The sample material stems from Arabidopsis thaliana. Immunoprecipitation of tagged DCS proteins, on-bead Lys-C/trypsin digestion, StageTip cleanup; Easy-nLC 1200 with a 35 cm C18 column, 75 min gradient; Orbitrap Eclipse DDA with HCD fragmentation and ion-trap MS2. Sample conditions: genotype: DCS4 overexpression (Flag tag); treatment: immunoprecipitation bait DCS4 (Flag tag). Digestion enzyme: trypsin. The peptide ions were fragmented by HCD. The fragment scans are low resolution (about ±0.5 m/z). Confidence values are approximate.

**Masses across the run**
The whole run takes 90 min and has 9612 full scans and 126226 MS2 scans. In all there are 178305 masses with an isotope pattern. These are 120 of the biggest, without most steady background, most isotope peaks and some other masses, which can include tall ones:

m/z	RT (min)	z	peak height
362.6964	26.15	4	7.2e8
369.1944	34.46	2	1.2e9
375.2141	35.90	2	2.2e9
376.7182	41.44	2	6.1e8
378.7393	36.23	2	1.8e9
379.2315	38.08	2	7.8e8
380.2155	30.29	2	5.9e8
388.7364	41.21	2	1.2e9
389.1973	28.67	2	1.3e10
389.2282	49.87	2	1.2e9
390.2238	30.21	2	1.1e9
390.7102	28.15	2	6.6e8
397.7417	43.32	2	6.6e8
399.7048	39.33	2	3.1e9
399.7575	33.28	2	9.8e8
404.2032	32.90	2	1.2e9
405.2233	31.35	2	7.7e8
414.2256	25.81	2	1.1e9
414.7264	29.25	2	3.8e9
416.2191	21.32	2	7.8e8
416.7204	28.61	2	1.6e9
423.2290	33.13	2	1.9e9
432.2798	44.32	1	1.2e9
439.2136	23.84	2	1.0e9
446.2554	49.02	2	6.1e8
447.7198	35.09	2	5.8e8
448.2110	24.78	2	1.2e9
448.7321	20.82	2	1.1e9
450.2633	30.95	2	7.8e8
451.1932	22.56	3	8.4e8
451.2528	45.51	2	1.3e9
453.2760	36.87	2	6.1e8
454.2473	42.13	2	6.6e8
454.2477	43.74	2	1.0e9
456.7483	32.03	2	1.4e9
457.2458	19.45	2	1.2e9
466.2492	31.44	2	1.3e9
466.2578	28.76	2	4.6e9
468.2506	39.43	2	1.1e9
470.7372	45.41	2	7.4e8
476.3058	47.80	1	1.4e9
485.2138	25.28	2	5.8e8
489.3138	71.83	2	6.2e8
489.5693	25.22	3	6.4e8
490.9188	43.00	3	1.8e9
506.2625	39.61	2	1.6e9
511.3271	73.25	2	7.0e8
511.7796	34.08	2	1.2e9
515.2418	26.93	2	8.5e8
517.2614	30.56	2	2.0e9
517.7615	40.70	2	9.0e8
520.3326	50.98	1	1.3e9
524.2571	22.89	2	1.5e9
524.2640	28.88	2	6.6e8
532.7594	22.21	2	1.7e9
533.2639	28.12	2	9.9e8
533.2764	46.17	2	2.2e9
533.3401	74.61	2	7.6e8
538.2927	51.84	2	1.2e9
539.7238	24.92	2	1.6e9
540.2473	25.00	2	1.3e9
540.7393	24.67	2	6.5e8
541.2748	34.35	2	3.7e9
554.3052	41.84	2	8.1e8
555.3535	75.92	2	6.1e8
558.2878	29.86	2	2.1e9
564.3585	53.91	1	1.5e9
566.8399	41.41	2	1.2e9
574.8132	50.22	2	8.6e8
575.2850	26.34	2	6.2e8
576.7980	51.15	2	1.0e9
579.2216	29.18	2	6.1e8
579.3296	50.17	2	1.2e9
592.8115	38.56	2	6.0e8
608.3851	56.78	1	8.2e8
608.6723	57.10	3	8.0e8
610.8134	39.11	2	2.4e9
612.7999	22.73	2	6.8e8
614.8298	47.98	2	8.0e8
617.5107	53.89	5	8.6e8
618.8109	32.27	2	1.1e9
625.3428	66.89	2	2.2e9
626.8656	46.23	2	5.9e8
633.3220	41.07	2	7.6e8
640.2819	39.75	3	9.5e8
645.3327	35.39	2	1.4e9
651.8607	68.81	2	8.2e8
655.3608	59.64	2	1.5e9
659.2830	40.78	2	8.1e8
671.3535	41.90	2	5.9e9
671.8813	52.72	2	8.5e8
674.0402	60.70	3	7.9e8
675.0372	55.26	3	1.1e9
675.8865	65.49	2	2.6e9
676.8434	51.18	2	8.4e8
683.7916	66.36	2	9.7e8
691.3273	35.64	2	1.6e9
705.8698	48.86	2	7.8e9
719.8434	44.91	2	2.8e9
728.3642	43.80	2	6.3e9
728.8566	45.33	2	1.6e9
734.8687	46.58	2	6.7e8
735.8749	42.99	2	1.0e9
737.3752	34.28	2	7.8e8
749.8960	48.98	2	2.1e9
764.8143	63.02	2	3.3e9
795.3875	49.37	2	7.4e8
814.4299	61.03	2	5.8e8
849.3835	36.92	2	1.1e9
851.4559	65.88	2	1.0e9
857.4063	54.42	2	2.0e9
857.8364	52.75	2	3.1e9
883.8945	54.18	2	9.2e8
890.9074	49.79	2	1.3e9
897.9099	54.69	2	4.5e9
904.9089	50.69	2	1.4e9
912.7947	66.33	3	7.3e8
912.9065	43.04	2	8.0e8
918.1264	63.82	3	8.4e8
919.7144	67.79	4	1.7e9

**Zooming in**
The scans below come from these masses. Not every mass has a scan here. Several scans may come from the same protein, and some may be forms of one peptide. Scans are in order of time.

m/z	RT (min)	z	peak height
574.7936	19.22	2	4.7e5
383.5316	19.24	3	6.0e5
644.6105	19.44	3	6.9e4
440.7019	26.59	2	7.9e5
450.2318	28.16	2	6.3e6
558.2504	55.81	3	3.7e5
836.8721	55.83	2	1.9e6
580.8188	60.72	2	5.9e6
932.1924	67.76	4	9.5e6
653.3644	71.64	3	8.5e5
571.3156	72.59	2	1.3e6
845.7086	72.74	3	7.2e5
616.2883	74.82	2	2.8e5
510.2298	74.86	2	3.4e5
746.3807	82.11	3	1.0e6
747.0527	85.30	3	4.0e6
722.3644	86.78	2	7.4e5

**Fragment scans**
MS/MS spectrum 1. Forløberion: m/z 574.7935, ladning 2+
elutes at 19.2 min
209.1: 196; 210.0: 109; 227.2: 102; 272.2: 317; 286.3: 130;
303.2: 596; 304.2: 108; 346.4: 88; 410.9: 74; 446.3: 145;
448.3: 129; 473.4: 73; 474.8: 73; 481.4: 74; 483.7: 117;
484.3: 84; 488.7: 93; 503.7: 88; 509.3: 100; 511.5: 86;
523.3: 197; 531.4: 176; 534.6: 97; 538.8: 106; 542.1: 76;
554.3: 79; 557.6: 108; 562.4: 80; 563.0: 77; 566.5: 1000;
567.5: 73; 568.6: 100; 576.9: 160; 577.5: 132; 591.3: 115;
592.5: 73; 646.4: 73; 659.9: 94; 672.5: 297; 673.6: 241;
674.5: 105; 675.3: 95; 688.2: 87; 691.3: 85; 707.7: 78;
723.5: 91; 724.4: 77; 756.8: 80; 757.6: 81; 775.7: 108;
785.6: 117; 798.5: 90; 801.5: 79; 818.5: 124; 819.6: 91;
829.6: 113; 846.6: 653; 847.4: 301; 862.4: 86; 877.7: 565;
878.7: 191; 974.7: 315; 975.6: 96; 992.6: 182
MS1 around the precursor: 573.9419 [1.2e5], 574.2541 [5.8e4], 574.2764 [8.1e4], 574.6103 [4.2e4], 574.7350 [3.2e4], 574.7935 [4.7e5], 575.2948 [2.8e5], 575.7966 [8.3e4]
Ranked matches:
  RDGPPPPEQR 0.99
Ions assigned: 272.2 -> b(2) | 286.3 -> y(2)-NH3 | 303.2 -> y(2) | 410.9 -> y(7)^2+ | 523.3 -> b(5) | 723.5 -> y(6) | 846.6 -> b(8) | 847.4 -> b(8) isotope | 877.7 -> y(8) | 878.7 -> y(8) isotope | 974.7 -> b(9) | 975.6 -> b(9) isotope | 992.6 -> y(9)

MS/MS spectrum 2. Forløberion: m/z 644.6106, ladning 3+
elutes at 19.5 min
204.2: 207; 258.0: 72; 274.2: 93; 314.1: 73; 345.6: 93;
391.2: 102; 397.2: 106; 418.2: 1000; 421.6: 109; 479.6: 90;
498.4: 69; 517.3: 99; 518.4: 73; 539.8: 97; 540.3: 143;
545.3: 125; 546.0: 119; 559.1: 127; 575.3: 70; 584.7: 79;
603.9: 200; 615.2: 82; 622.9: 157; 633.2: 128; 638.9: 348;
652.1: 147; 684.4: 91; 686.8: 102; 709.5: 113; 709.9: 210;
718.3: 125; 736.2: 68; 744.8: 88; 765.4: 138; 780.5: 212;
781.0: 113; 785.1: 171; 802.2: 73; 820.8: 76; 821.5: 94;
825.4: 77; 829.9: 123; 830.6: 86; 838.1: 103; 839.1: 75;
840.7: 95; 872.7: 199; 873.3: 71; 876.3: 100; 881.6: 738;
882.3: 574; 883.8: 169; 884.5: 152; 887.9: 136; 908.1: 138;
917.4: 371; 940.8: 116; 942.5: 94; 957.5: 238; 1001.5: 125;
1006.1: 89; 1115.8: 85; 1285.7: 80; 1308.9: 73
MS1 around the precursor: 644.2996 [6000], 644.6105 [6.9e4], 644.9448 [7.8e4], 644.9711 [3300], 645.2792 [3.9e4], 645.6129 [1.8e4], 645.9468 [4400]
Ranked matches:
  VASDAADESEHSSEQGQGK 0.99
Ions assigned: 204.2 -> y(2) | 479.6 -> y(9)^2+ or b(10)-H2O^2+ | 517.3 -> y(5) | 559.1 -> y(16)^3+ | 638.9 -> parent-H2O^3+ | 652.1 -> y(12)^2+ | 709.5 -> y(13)^2+ | 744.8 -> y(14)^2+ | 780.5 -> y(15)^2+ | 802.2 -> y(8)-H2O | 838.1 -> y(16)^2+ | 881.6 -> y(17)^2+ | 884.5 -> b(18)-H2O^2+ | 917.4 -> y(18)^2+ | 957.5 -> y(9)

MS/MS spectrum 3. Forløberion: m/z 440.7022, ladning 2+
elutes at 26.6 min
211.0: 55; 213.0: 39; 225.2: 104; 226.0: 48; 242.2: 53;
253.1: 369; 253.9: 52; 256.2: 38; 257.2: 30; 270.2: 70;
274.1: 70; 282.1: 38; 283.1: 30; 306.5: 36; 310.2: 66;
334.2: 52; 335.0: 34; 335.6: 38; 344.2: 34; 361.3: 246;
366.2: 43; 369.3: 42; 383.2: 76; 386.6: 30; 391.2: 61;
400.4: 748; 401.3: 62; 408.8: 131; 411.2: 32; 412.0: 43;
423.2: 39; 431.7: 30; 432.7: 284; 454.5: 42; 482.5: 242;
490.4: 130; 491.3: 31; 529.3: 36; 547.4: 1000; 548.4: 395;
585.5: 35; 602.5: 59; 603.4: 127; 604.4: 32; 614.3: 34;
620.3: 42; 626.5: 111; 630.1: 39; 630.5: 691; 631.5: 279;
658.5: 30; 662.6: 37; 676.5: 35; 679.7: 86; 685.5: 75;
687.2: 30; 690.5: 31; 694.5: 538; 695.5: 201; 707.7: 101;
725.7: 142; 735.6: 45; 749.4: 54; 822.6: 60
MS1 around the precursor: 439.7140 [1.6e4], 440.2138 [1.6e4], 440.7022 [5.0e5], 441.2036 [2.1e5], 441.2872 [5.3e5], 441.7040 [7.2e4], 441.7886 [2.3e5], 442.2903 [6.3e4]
Ranked matches:
  WM(+15.99)GESVR 0.95
Ions assigned: 334.2 -> b(2) | 361.3 -> y(3) | 391.2 -> b(3) | 490.4 -> y(4) | 491.3 -> y(4) isotope | 529.3 -> y(5)-H2O | 547.4 -> y(5) | 548.4 -> y(5) isotope | 694.5 -> y(6) | 695.5 -> y(6) isotope

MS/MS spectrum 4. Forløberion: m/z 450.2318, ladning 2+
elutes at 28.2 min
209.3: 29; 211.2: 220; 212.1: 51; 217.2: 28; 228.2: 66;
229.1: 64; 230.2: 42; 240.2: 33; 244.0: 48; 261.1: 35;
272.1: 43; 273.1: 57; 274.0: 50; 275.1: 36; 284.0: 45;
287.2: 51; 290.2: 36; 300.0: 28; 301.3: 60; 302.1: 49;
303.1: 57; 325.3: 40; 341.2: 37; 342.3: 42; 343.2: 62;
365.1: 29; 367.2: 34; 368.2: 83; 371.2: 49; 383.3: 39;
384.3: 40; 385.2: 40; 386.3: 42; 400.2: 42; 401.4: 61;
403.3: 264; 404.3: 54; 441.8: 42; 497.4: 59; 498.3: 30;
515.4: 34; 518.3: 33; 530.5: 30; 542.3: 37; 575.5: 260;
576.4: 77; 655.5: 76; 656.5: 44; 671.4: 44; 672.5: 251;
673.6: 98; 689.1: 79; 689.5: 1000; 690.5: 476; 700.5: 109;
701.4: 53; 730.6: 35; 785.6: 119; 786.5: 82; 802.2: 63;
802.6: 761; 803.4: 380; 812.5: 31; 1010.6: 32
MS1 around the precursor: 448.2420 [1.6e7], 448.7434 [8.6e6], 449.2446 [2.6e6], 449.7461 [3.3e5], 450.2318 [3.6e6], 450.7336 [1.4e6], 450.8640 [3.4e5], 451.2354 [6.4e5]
Ranked matches:
  PLNGDLDR 0.99
Ions assigned: 211.2 -> b(2) | 290.2 -> y(2) | 325.3 -> b(3) | 386.3 -> y(3)-NH3 | 403.3 -> y(3) | 404.3 -> y(3) isotope | 497.4 -> b(5) | 518.3 -> y(4) | 575.5 -> y(5) | 576.4 -> y(5) isotope | 671.4 -> y(6)-H2O | 672.5 -> y(6)-NH3 | 673.6 -> y(6)-NH3 isotope | 689.5 -> y(6) | 690.5 -> y(6) isotope | 785.6 -> y(7)-NH3 | 802.6 -> y(7) | 803.4 -> y(7) isotope

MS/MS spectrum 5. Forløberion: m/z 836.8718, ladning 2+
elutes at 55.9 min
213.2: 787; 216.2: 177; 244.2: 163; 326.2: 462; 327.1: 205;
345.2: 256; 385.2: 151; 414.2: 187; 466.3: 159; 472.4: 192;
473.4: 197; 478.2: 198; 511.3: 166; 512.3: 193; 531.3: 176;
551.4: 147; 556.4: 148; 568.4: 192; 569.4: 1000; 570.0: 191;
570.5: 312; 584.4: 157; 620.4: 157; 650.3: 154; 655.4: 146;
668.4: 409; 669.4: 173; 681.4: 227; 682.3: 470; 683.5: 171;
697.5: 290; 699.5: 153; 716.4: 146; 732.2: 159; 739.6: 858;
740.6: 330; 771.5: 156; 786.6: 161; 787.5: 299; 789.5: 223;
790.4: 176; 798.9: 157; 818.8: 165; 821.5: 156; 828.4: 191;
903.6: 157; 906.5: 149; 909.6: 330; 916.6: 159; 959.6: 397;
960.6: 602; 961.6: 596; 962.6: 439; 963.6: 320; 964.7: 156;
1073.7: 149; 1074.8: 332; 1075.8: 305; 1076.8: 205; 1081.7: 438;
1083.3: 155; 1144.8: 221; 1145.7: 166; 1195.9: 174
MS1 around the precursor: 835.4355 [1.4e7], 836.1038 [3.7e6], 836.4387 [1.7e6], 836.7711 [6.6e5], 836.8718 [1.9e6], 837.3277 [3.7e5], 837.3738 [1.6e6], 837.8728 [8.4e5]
Ranked matches:
  AGSM(+15.99)DNGDGIAVGWLGH 0.99
Ions assigned: 213.2 -> y(2) | 216.2 -> b(3) | 326.2 -> y(3) | 345.2 -> b(4)-H2O | 478.2 -> b(5) | 512.3 -> y(4) | 551.4 -> y(5)-H2O | 569.4 -> y(5) | 668.4 -> y(6) | 669.4 -> y(6) isotope | 739.6 -> y(7) | 740.6 -> y(7) isotope | 821.5 -> b(9) | 906.5 -> a(10) | 909.6 -> y(9) | 1081.7 -> y(11)

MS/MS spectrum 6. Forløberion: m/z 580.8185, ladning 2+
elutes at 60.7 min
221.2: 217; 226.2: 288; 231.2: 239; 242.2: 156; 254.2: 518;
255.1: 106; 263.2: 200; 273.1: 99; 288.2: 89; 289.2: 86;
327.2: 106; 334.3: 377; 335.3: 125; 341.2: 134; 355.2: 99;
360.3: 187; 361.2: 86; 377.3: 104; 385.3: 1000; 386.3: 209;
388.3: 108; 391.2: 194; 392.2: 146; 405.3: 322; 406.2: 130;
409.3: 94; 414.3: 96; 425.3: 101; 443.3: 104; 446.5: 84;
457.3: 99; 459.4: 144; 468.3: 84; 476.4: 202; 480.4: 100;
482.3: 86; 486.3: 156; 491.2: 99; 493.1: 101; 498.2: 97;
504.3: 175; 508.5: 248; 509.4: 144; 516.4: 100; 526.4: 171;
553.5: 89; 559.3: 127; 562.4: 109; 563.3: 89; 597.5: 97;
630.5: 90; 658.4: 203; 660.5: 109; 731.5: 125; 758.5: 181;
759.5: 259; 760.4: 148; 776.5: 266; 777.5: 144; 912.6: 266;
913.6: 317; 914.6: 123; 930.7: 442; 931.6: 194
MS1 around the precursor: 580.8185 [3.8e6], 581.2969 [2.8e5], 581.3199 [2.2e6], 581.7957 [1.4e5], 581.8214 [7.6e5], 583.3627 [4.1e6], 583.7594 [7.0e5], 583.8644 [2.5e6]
Ranked matches:
  YGIAVGNTPGVL 0.99
Ions assigned: 221.2 -> b(2) | 231.2 -> y(2) | 288.2 -> y(3) | 334.3 -> b(3) | 377.3 -> a(4) | 385.3 -> y(4) | 386.3 -> y(4) isotope | 405.3 -> b(4) | 476.4 -> a(5) | 486.3 -> b(5)-H2O or y(5) | 504.3 -> b(5) | 658.4 -> b(7)-NH3 | 758.5 -> b(8)-H2O | 759.5 -> b(8)-NH3 | 760.4 -> b(8)-NH3 isotope | 776.5 -> b(8) | 777.5 -> b(8) isotope | 930.7 -> b(10) | 931.6 -> b(10) isotope

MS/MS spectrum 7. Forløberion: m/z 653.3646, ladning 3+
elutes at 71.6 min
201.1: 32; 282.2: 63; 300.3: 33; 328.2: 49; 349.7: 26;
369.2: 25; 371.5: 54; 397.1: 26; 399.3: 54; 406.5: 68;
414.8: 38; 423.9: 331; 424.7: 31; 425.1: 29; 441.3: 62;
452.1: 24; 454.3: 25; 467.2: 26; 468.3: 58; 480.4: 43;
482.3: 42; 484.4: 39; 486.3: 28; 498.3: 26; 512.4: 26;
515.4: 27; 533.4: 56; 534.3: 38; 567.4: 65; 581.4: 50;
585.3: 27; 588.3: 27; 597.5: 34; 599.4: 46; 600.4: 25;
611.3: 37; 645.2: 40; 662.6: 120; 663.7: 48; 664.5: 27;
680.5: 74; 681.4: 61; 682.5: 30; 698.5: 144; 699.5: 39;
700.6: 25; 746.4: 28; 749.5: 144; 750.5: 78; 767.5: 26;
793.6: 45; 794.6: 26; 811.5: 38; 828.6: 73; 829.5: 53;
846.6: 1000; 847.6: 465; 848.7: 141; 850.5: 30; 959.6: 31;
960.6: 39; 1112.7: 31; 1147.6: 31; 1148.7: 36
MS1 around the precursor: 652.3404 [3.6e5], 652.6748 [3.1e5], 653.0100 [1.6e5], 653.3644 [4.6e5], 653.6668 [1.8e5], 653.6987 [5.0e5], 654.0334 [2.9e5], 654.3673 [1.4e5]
Ranked matches:
  LSVALDVLSTLPSETSLGR 0.99
Ions assigned: 300.3 -> b(3) | 371.5 -> b(4) | 423.9 -> y(8)^2+ | 480.4 -> y(9)^2+ | 484.4 -> b(5) | 515.4 -> y(5)-H2O | 533.4 -> y(5) | 599.4 -> b(6) | 662.6 -> y(6) | 663.7 -> y(6) isotope | 698.5 -> b(7) | 699.5 -> b(7) isotope | 749.5 -> y(7) | 750.5 -> y(7) isotope | 793.6 -> b(8)-H2O | 811.5 -> b(8) | 828.6 -> y(8)-H2O | 846.6 -> y(8) | 847.6 -> y(8) isotope | 959.6 -> y(9) | 1112.7 -> b(11) | 1147.6 -> y(11)

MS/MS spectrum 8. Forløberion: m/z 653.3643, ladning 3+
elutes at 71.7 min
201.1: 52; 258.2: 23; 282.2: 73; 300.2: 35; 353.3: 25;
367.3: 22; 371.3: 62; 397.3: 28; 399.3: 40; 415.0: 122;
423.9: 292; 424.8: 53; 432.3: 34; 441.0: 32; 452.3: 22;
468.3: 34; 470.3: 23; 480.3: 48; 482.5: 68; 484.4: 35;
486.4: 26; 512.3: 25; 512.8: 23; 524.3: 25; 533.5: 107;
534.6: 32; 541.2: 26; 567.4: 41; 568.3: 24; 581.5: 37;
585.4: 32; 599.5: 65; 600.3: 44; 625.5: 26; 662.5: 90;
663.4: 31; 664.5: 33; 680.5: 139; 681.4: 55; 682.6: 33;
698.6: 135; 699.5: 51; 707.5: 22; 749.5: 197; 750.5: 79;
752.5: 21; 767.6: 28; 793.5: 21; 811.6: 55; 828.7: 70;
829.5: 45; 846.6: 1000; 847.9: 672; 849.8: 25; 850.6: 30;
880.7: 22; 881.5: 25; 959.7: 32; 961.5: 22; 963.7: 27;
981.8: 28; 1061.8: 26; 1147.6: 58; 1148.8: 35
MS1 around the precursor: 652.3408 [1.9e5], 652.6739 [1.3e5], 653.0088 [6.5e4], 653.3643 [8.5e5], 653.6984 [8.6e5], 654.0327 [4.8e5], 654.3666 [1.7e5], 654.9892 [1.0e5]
The same precursor as scan 7 and at about the same time. Shared peaks include that scan's b(7), b(8), y(5), y(6), y(7), y(8), y(8)^2+ and y(9).
Ranked matches:
  LSVALDVLSTLPSETSLGR 0.99
Ions assigned: 353.3 -> b(4)-H2O | 371.3 -> b(4) | 415.0 -> y(8)-H2O^2+ | 423.9 -> y(8)^2+ | 432.3 -> y(4) | 484.4 -> b(5) | 533.5 -> y(5) | 534.6 -> y(5) isotope | 581.5 -> b(6)-H2O | 599.5 -> b(6) | 662.5 -> y(6) | 663.4 -> y(6) isotope | 680.5 -> y(13)^2+ or b(7)-H2O | 698.6 -> b(7) | 699.5 -> b(7) isotope | 749.5 -> y(7) | 750.5 -> y(7) isotope | 811.6 -> b(8) | 846.6 -> y(8) | 880.7 -> b(9)-H2O | 959.7 -> y(9)

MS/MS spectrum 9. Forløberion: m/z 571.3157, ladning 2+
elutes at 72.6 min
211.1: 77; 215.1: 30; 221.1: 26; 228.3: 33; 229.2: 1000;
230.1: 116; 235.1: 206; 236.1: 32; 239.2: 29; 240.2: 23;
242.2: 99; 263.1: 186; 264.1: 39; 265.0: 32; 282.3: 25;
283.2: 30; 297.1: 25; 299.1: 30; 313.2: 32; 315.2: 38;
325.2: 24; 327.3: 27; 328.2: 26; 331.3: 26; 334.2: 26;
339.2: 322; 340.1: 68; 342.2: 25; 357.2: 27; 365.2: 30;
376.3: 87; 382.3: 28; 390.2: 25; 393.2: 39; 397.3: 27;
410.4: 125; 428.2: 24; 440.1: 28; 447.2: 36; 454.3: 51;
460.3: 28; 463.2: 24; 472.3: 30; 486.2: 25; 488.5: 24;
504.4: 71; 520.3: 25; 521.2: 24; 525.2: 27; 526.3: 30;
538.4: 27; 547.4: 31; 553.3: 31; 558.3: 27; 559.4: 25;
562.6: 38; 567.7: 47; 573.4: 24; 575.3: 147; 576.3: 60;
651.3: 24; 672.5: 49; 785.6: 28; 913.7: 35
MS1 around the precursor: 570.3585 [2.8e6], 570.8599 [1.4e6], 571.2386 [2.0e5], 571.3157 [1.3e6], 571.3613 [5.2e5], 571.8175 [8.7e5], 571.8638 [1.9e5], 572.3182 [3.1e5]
Ranked matches:
  DFLQAPLQPL 0.99
Ions assigned: 229.2 -> y(2) | 235.1 -> a(2) | 263.1 -> b(2) | 339.2 -> y(3)-H2O | 357.2 -> y(3) | 376.3 -> b(3) | 504.4 -> b(4) | 558.3 -> b(5)-NH3 | 575.3 -> b(5) | 576.3 -> b(5) isotope | 672.5 -> b(6) | 785.6 -> b(7)

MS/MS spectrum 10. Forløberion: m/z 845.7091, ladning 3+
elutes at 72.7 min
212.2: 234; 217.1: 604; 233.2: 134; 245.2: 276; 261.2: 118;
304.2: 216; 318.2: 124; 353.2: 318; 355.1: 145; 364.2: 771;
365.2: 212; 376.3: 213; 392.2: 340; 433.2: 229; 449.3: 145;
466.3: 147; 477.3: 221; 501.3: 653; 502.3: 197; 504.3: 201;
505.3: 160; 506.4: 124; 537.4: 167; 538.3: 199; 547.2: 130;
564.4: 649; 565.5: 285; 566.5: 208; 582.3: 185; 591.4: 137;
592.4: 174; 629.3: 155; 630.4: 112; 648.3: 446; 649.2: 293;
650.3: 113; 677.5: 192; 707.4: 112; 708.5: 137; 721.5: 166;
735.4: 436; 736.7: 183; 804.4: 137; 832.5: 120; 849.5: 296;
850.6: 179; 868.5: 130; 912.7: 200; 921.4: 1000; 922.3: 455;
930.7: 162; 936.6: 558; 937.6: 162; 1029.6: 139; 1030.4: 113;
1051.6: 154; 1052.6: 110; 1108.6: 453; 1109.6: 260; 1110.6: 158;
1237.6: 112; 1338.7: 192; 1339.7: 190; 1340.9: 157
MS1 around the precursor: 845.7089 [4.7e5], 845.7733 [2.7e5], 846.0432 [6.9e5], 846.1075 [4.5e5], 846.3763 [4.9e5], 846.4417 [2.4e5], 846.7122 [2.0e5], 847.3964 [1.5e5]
Ranked matches:
  TDFLPFFLSETEGDSNSGSAEER 0.99
Ions assigned: 217.1 -> b(2) | 304.2 -> y(2) | 364.2 -> b(3) | 365.2 -> b(3) isotope | 433.2 -> y(3) | 449.3 -> a(4) | 477.3 -> b(4) | 504.3 -> y(4) | 591.4 -> y(5) | 648.3 -> y(6) | 721.5 -> b(6) | 735.4 -> y(7) | 849.5 -> y(8) | 850.6 -> y(8) isotope | 868.5 -> b(7) | 936.6 -> y(9) | 937.6 -> y(9) isotope | 1108.6 -> y(11) | 1109.6 -> y(11) isotope | 1237.6 -> y(12) | 1338.7 -> y(13) | 1339.7 -> y(13) isotope

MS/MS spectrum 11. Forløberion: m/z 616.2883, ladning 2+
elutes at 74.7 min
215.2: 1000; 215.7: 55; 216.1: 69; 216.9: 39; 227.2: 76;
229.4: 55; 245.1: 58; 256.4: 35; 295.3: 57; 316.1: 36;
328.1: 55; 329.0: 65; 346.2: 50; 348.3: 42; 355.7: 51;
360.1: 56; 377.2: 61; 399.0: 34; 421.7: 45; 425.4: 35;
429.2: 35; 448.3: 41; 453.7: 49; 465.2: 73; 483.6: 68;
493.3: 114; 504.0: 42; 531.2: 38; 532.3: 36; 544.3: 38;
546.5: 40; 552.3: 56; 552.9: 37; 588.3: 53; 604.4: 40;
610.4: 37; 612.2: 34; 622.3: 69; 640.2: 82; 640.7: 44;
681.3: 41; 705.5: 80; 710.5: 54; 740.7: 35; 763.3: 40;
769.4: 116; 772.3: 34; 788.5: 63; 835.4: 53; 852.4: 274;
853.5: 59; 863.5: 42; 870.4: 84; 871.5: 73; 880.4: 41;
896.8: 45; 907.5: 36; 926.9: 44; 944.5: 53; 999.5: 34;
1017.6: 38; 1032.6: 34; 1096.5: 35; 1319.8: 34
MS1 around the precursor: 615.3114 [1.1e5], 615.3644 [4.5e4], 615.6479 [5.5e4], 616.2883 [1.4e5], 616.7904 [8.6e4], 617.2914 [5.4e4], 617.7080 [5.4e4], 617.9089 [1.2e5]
Ranked matches:
  M(+15.99)PTFFETFPV 0.99
Ions assigned: 215.2 -> y(2) | 227.2 -> b(2)-H2O | 245.1 -> b(2) | 328.1 -> b(3)-H2O | 346.2 -> b(3) | 465.2 -> a(4) | 493.3 -> b(4) | 622.3 -> b(5)-H2O | 640.2 -> b(5) | 769.4 -> b(6) | 852.4 -> b(7)-H2O | 853.5 -> b(7)-H2O isotope | 870.4 -> b(7) | 999.5 -> b(8)-H2O | 1096.5 -> b(9)-H2O

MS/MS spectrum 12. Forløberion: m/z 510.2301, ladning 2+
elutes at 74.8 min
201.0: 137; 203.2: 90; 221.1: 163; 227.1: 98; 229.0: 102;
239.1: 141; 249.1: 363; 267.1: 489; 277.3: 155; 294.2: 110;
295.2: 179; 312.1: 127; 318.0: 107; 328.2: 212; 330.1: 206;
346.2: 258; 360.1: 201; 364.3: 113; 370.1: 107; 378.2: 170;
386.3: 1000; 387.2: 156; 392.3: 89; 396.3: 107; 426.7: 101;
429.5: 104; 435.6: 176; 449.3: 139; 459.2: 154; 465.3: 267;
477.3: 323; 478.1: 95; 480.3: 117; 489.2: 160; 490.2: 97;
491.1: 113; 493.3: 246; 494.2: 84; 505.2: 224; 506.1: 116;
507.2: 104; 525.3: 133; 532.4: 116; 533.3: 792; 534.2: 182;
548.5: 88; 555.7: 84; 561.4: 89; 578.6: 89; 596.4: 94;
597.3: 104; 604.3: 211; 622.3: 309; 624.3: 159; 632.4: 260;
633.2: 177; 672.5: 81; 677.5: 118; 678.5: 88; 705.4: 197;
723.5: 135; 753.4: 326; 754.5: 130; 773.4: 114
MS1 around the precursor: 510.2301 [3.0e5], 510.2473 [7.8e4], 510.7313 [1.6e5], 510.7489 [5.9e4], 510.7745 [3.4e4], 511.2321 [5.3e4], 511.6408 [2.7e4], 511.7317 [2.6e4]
Ranked matches:
  MPTFFETF 0.95
Ions assigned: 249.1 -> y(2)-H2O | 267.1 -> y(2) | 312.1 -> b(3)-H2O | 330.1 -> b(3) | 378.2 -> y(3)-H2O | 396.3 -> y(3) | 477.3 -> b(4) | 478.1 -> b(4) isotope | 624.3 -> b(5) | 753.4 -> b(6) | 754.5 -> b(6) isotope | 773.4 -> y(6)-H2O

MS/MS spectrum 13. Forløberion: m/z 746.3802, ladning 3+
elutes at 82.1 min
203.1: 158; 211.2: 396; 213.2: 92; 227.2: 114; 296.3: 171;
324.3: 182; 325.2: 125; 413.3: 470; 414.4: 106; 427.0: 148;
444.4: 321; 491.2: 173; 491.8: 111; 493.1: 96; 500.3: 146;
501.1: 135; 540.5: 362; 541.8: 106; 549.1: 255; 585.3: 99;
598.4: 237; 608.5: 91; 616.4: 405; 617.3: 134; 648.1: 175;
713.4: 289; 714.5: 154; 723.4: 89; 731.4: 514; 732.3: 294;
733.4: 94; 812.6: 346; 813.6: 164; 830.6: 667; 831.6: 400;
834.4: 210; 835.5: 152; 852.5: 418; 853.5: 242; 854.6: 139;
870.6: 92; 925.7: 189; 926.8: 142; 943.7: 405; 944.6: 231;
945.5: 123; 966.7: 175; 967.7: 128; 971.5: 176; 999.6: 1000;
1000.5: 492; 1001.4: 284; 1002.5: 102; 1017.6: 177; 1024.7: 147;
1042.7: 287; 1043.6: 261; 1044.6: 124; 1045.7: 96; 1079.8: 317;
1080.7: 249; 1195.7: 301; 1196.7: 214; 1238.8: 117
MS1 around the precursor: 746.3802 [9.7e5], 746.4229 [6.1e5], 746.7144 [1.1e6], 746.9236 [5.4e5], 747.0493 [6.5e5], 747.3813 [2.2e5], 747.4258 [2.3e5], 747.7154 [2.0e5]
Ranked matches:
  M(+15.99)PTFFE(-18.01)TFPVVLVDGDGIVR 0.45
  M(+15.99)PTFFET(-18.01)FPVVLVDGDGIVR 0.20
  M(+15.99)PT(-18.01)FFETFPVVLVDGDGIVR 0.20
Positional isomers that this scan does not fully resolve.
Ions assigned (best match): 227.2 -> b(2)-H2O | 444.4 -> y(4) | 598.4 -> b(10)^2+ or y(6)-H2O | 616.4 -> y(6) | 617.3 -> y(6) isotope | 648.1 -> b(11)^2+ | 723.4 -> a(6) | 731.4 -> y(7) | 732.3 -> y(7) isotope | 830.6 -> y(8) | 831.6 -> y(8) isotope | 834.4 -> b(7)-H2O | 852.5 -> b(7) | 853.5 -> b(7) isotope | 943.7 -> y(9) | 944.6 -> y(9) isotope | 971.5 -> a(8) | 999.6 -> b(8) | 1000.5 -> b(8) isotope | 1024.7 -> y(10)-H2O | 1042.7 -> y(10) | 1195.7 -> b(10) | 1196.7 -> b(10) isotope | 1238.8 -> y(12)

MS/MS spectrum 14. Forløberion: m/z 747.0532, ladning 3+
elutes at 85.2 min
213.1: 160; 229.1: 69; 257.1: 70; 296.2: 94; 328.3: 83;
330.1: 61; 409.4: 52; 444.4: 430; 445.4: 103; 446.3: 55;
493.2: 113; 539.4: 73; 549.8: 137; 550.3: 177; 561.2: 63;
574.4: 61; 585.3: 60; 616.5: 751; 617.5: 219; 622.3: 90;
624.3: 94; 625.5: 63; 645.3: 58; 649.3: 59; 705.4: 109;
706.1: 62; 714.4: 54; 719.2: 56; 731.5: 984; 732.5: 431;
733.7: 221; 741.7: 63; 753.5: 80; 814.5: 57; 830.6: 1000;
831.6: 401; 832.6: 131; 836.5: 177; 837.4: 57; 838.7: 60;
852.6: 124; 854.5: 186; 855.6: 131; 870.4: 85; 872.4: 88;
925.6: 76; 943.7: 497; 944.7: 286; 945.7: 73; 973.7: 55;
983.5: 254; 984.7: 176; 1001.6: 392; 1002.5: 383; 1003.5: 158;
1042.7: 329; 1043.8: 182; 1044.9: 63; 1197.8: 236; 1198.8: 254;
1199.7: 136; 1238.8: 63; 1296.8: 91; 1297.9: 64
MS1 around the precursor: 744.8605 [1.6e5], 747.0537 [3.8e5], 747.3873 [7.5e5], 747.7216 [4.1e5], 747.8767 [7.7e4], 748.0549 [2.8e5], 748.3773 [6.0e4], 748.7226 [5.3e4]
Ranked matches:
  MPTFFETFPVVLVDGDGIVR 0.99
Ions assigned: 229.1 -> b(2) | 444.4 -> y(4) | 445.4 -> y(4) isotope | 616.5 -> y(6) | 617.5 -> y(6) isotope | 624.3 -> b(5) | 705.4 -> b(12)^2+ | 714.4 -> y(7)-NH3 | 731.5 -> y(7) | 732.5 -> y(7) isotope | 753.5 -> b(6) | 830.6 -> y(8) | 831.6 -> y(8) isotope | 836.5 -> b(7)-H2O | 837.4 -> b(7)-H2O isotope | 854.5 -> b(7) | 855.6 -> b(7) isotope | 925.6 -> y(9)-H2O | 943.7 -> y(9) | 944.7 -> y(9) isotope | 983.5 -> b(8)-H2O or b(18)^2+ | 1001.6 -> b(8) | 1042.7 -> y(10) | 1043.8 -> y(10) isotope | 1197.8 -> b(10) | 1238.8 -> y(12) | 1296.8 -> b(11) | 1297.9 -> b(11) isotope

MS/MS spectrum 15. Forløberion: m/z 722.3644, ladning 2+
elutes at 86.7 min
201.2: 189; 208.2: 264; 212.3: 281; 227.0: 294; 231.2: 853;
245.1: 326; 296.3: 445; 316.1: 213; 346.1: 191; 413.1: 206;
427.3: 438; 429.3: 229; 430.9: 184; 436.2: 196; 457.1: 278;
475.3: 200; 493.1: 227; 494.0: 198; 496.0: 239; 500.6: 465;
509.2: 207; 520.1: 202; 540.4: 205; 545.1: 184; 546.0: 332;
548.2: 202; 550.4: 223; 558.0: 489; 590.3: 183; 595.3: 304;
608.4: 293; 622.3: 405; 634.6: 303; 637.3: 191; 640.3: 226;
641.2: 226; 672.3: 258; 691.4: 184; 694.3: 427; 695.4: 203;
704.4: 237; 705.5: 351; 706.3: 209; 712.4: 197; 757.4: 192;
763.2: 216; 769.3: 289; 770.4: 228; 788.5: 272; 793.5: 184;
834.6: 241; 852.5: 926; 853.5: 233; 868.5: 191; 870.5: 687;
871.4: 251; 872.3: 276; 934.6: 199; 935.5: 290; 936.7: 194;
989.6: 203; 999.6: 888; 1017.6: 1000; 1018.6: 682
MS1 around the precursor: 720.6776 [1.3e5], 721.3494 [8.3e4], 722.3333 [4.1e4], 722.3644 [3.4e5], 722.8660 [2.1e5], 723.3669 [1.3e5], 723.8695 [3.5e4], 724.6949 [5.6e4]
Relative to scan 11, the neutral mass is about 212.15 Da heavier. Shared peaks include scan 11's b(2), b(3), b(4), b(5), b(6) and b(7). Moved by the same mass: scan 11's y(2) to 427.3 (y(4) here).
Ranked matches:
  M(+15.99)PTFFETFPVVL 0.99
Ions assigned: 227.0 -> b(2)-H2O | 231.2 -> y(2) | 245.1 -> b(2) | 346.1 -> b(3) | 427.3 -> y(4) | 475.3 -> b(4)-H2O | 493.1 -> b(4) | 622.3 -> b(5)-H2O | 640.3 -> b(5) | 769.3 -> b(6) | 870.5 -> b(7) | 871.4 -> b(7) isotope | 1017.6 -> b(8) | 1018.6 -> b(8) isotope

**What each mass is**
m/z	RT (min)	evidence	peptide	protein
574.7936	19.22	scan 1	RDGPPPPEQR	MORF9
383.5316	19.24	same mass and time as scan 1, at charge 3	RDGPPPPEQR	MORF9
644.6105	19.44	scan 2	VASDAADESEHSSEQGQGK	hypothetical protein (A0A7G2DVA8)
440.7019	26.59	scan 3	WM(+15.99)GESVR	PMRT15
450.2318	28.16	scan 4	PLNGDLDR	PP2A1
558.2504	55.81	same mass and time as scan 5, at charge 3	AGSM(+15.99)DNGDGIAVGWLGH	psbB
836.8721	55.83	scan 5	AGSM(+15.99)DNGDGIAVGWLGH	psbB
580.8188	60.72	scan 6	YGIAVGNTPGVL	HPR
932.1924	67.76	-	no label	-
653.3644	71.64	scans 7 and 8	LSVALDVLSTLPSETSLGR	PMRT15
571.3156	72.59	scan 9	DFLQAPLQPL	PMRT15
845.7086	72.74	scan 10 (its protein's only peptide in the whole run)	TDFLPFFLSETEGDSNSGSAEER	OTU5 (rests on one peptide)
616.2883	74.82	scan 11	M(+15.99)PTFFETFPV	psbB
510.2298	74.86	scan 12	MPTFFETF	psbB
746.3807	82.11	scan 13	M(+15.99)PTFFE(-18.01)TFPVVLVDGDGIVR (site uncertain)	psbB
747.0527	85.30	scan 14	MPTFFETFPVVLVDGDGIVR	psbB
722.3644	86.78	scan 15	M(+15.99)PTFFETFPVVL	psbB

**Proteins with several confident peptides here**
- Scans 3, 7, 8 and 9: 3 peptides of Protein arginine N-methyltransferase 1.5 (PMRT15, Q8GWT4). These scans cover residues 195-220 and 312-321 of its 642 residues.
- Scans 5, 11, 12, 13, 14 and 15: 5 peptides of Photosystem II CP47 reaction center protein (psbB, P56777). These scans cover residues 327-343 and 359-378 of its 508 residues.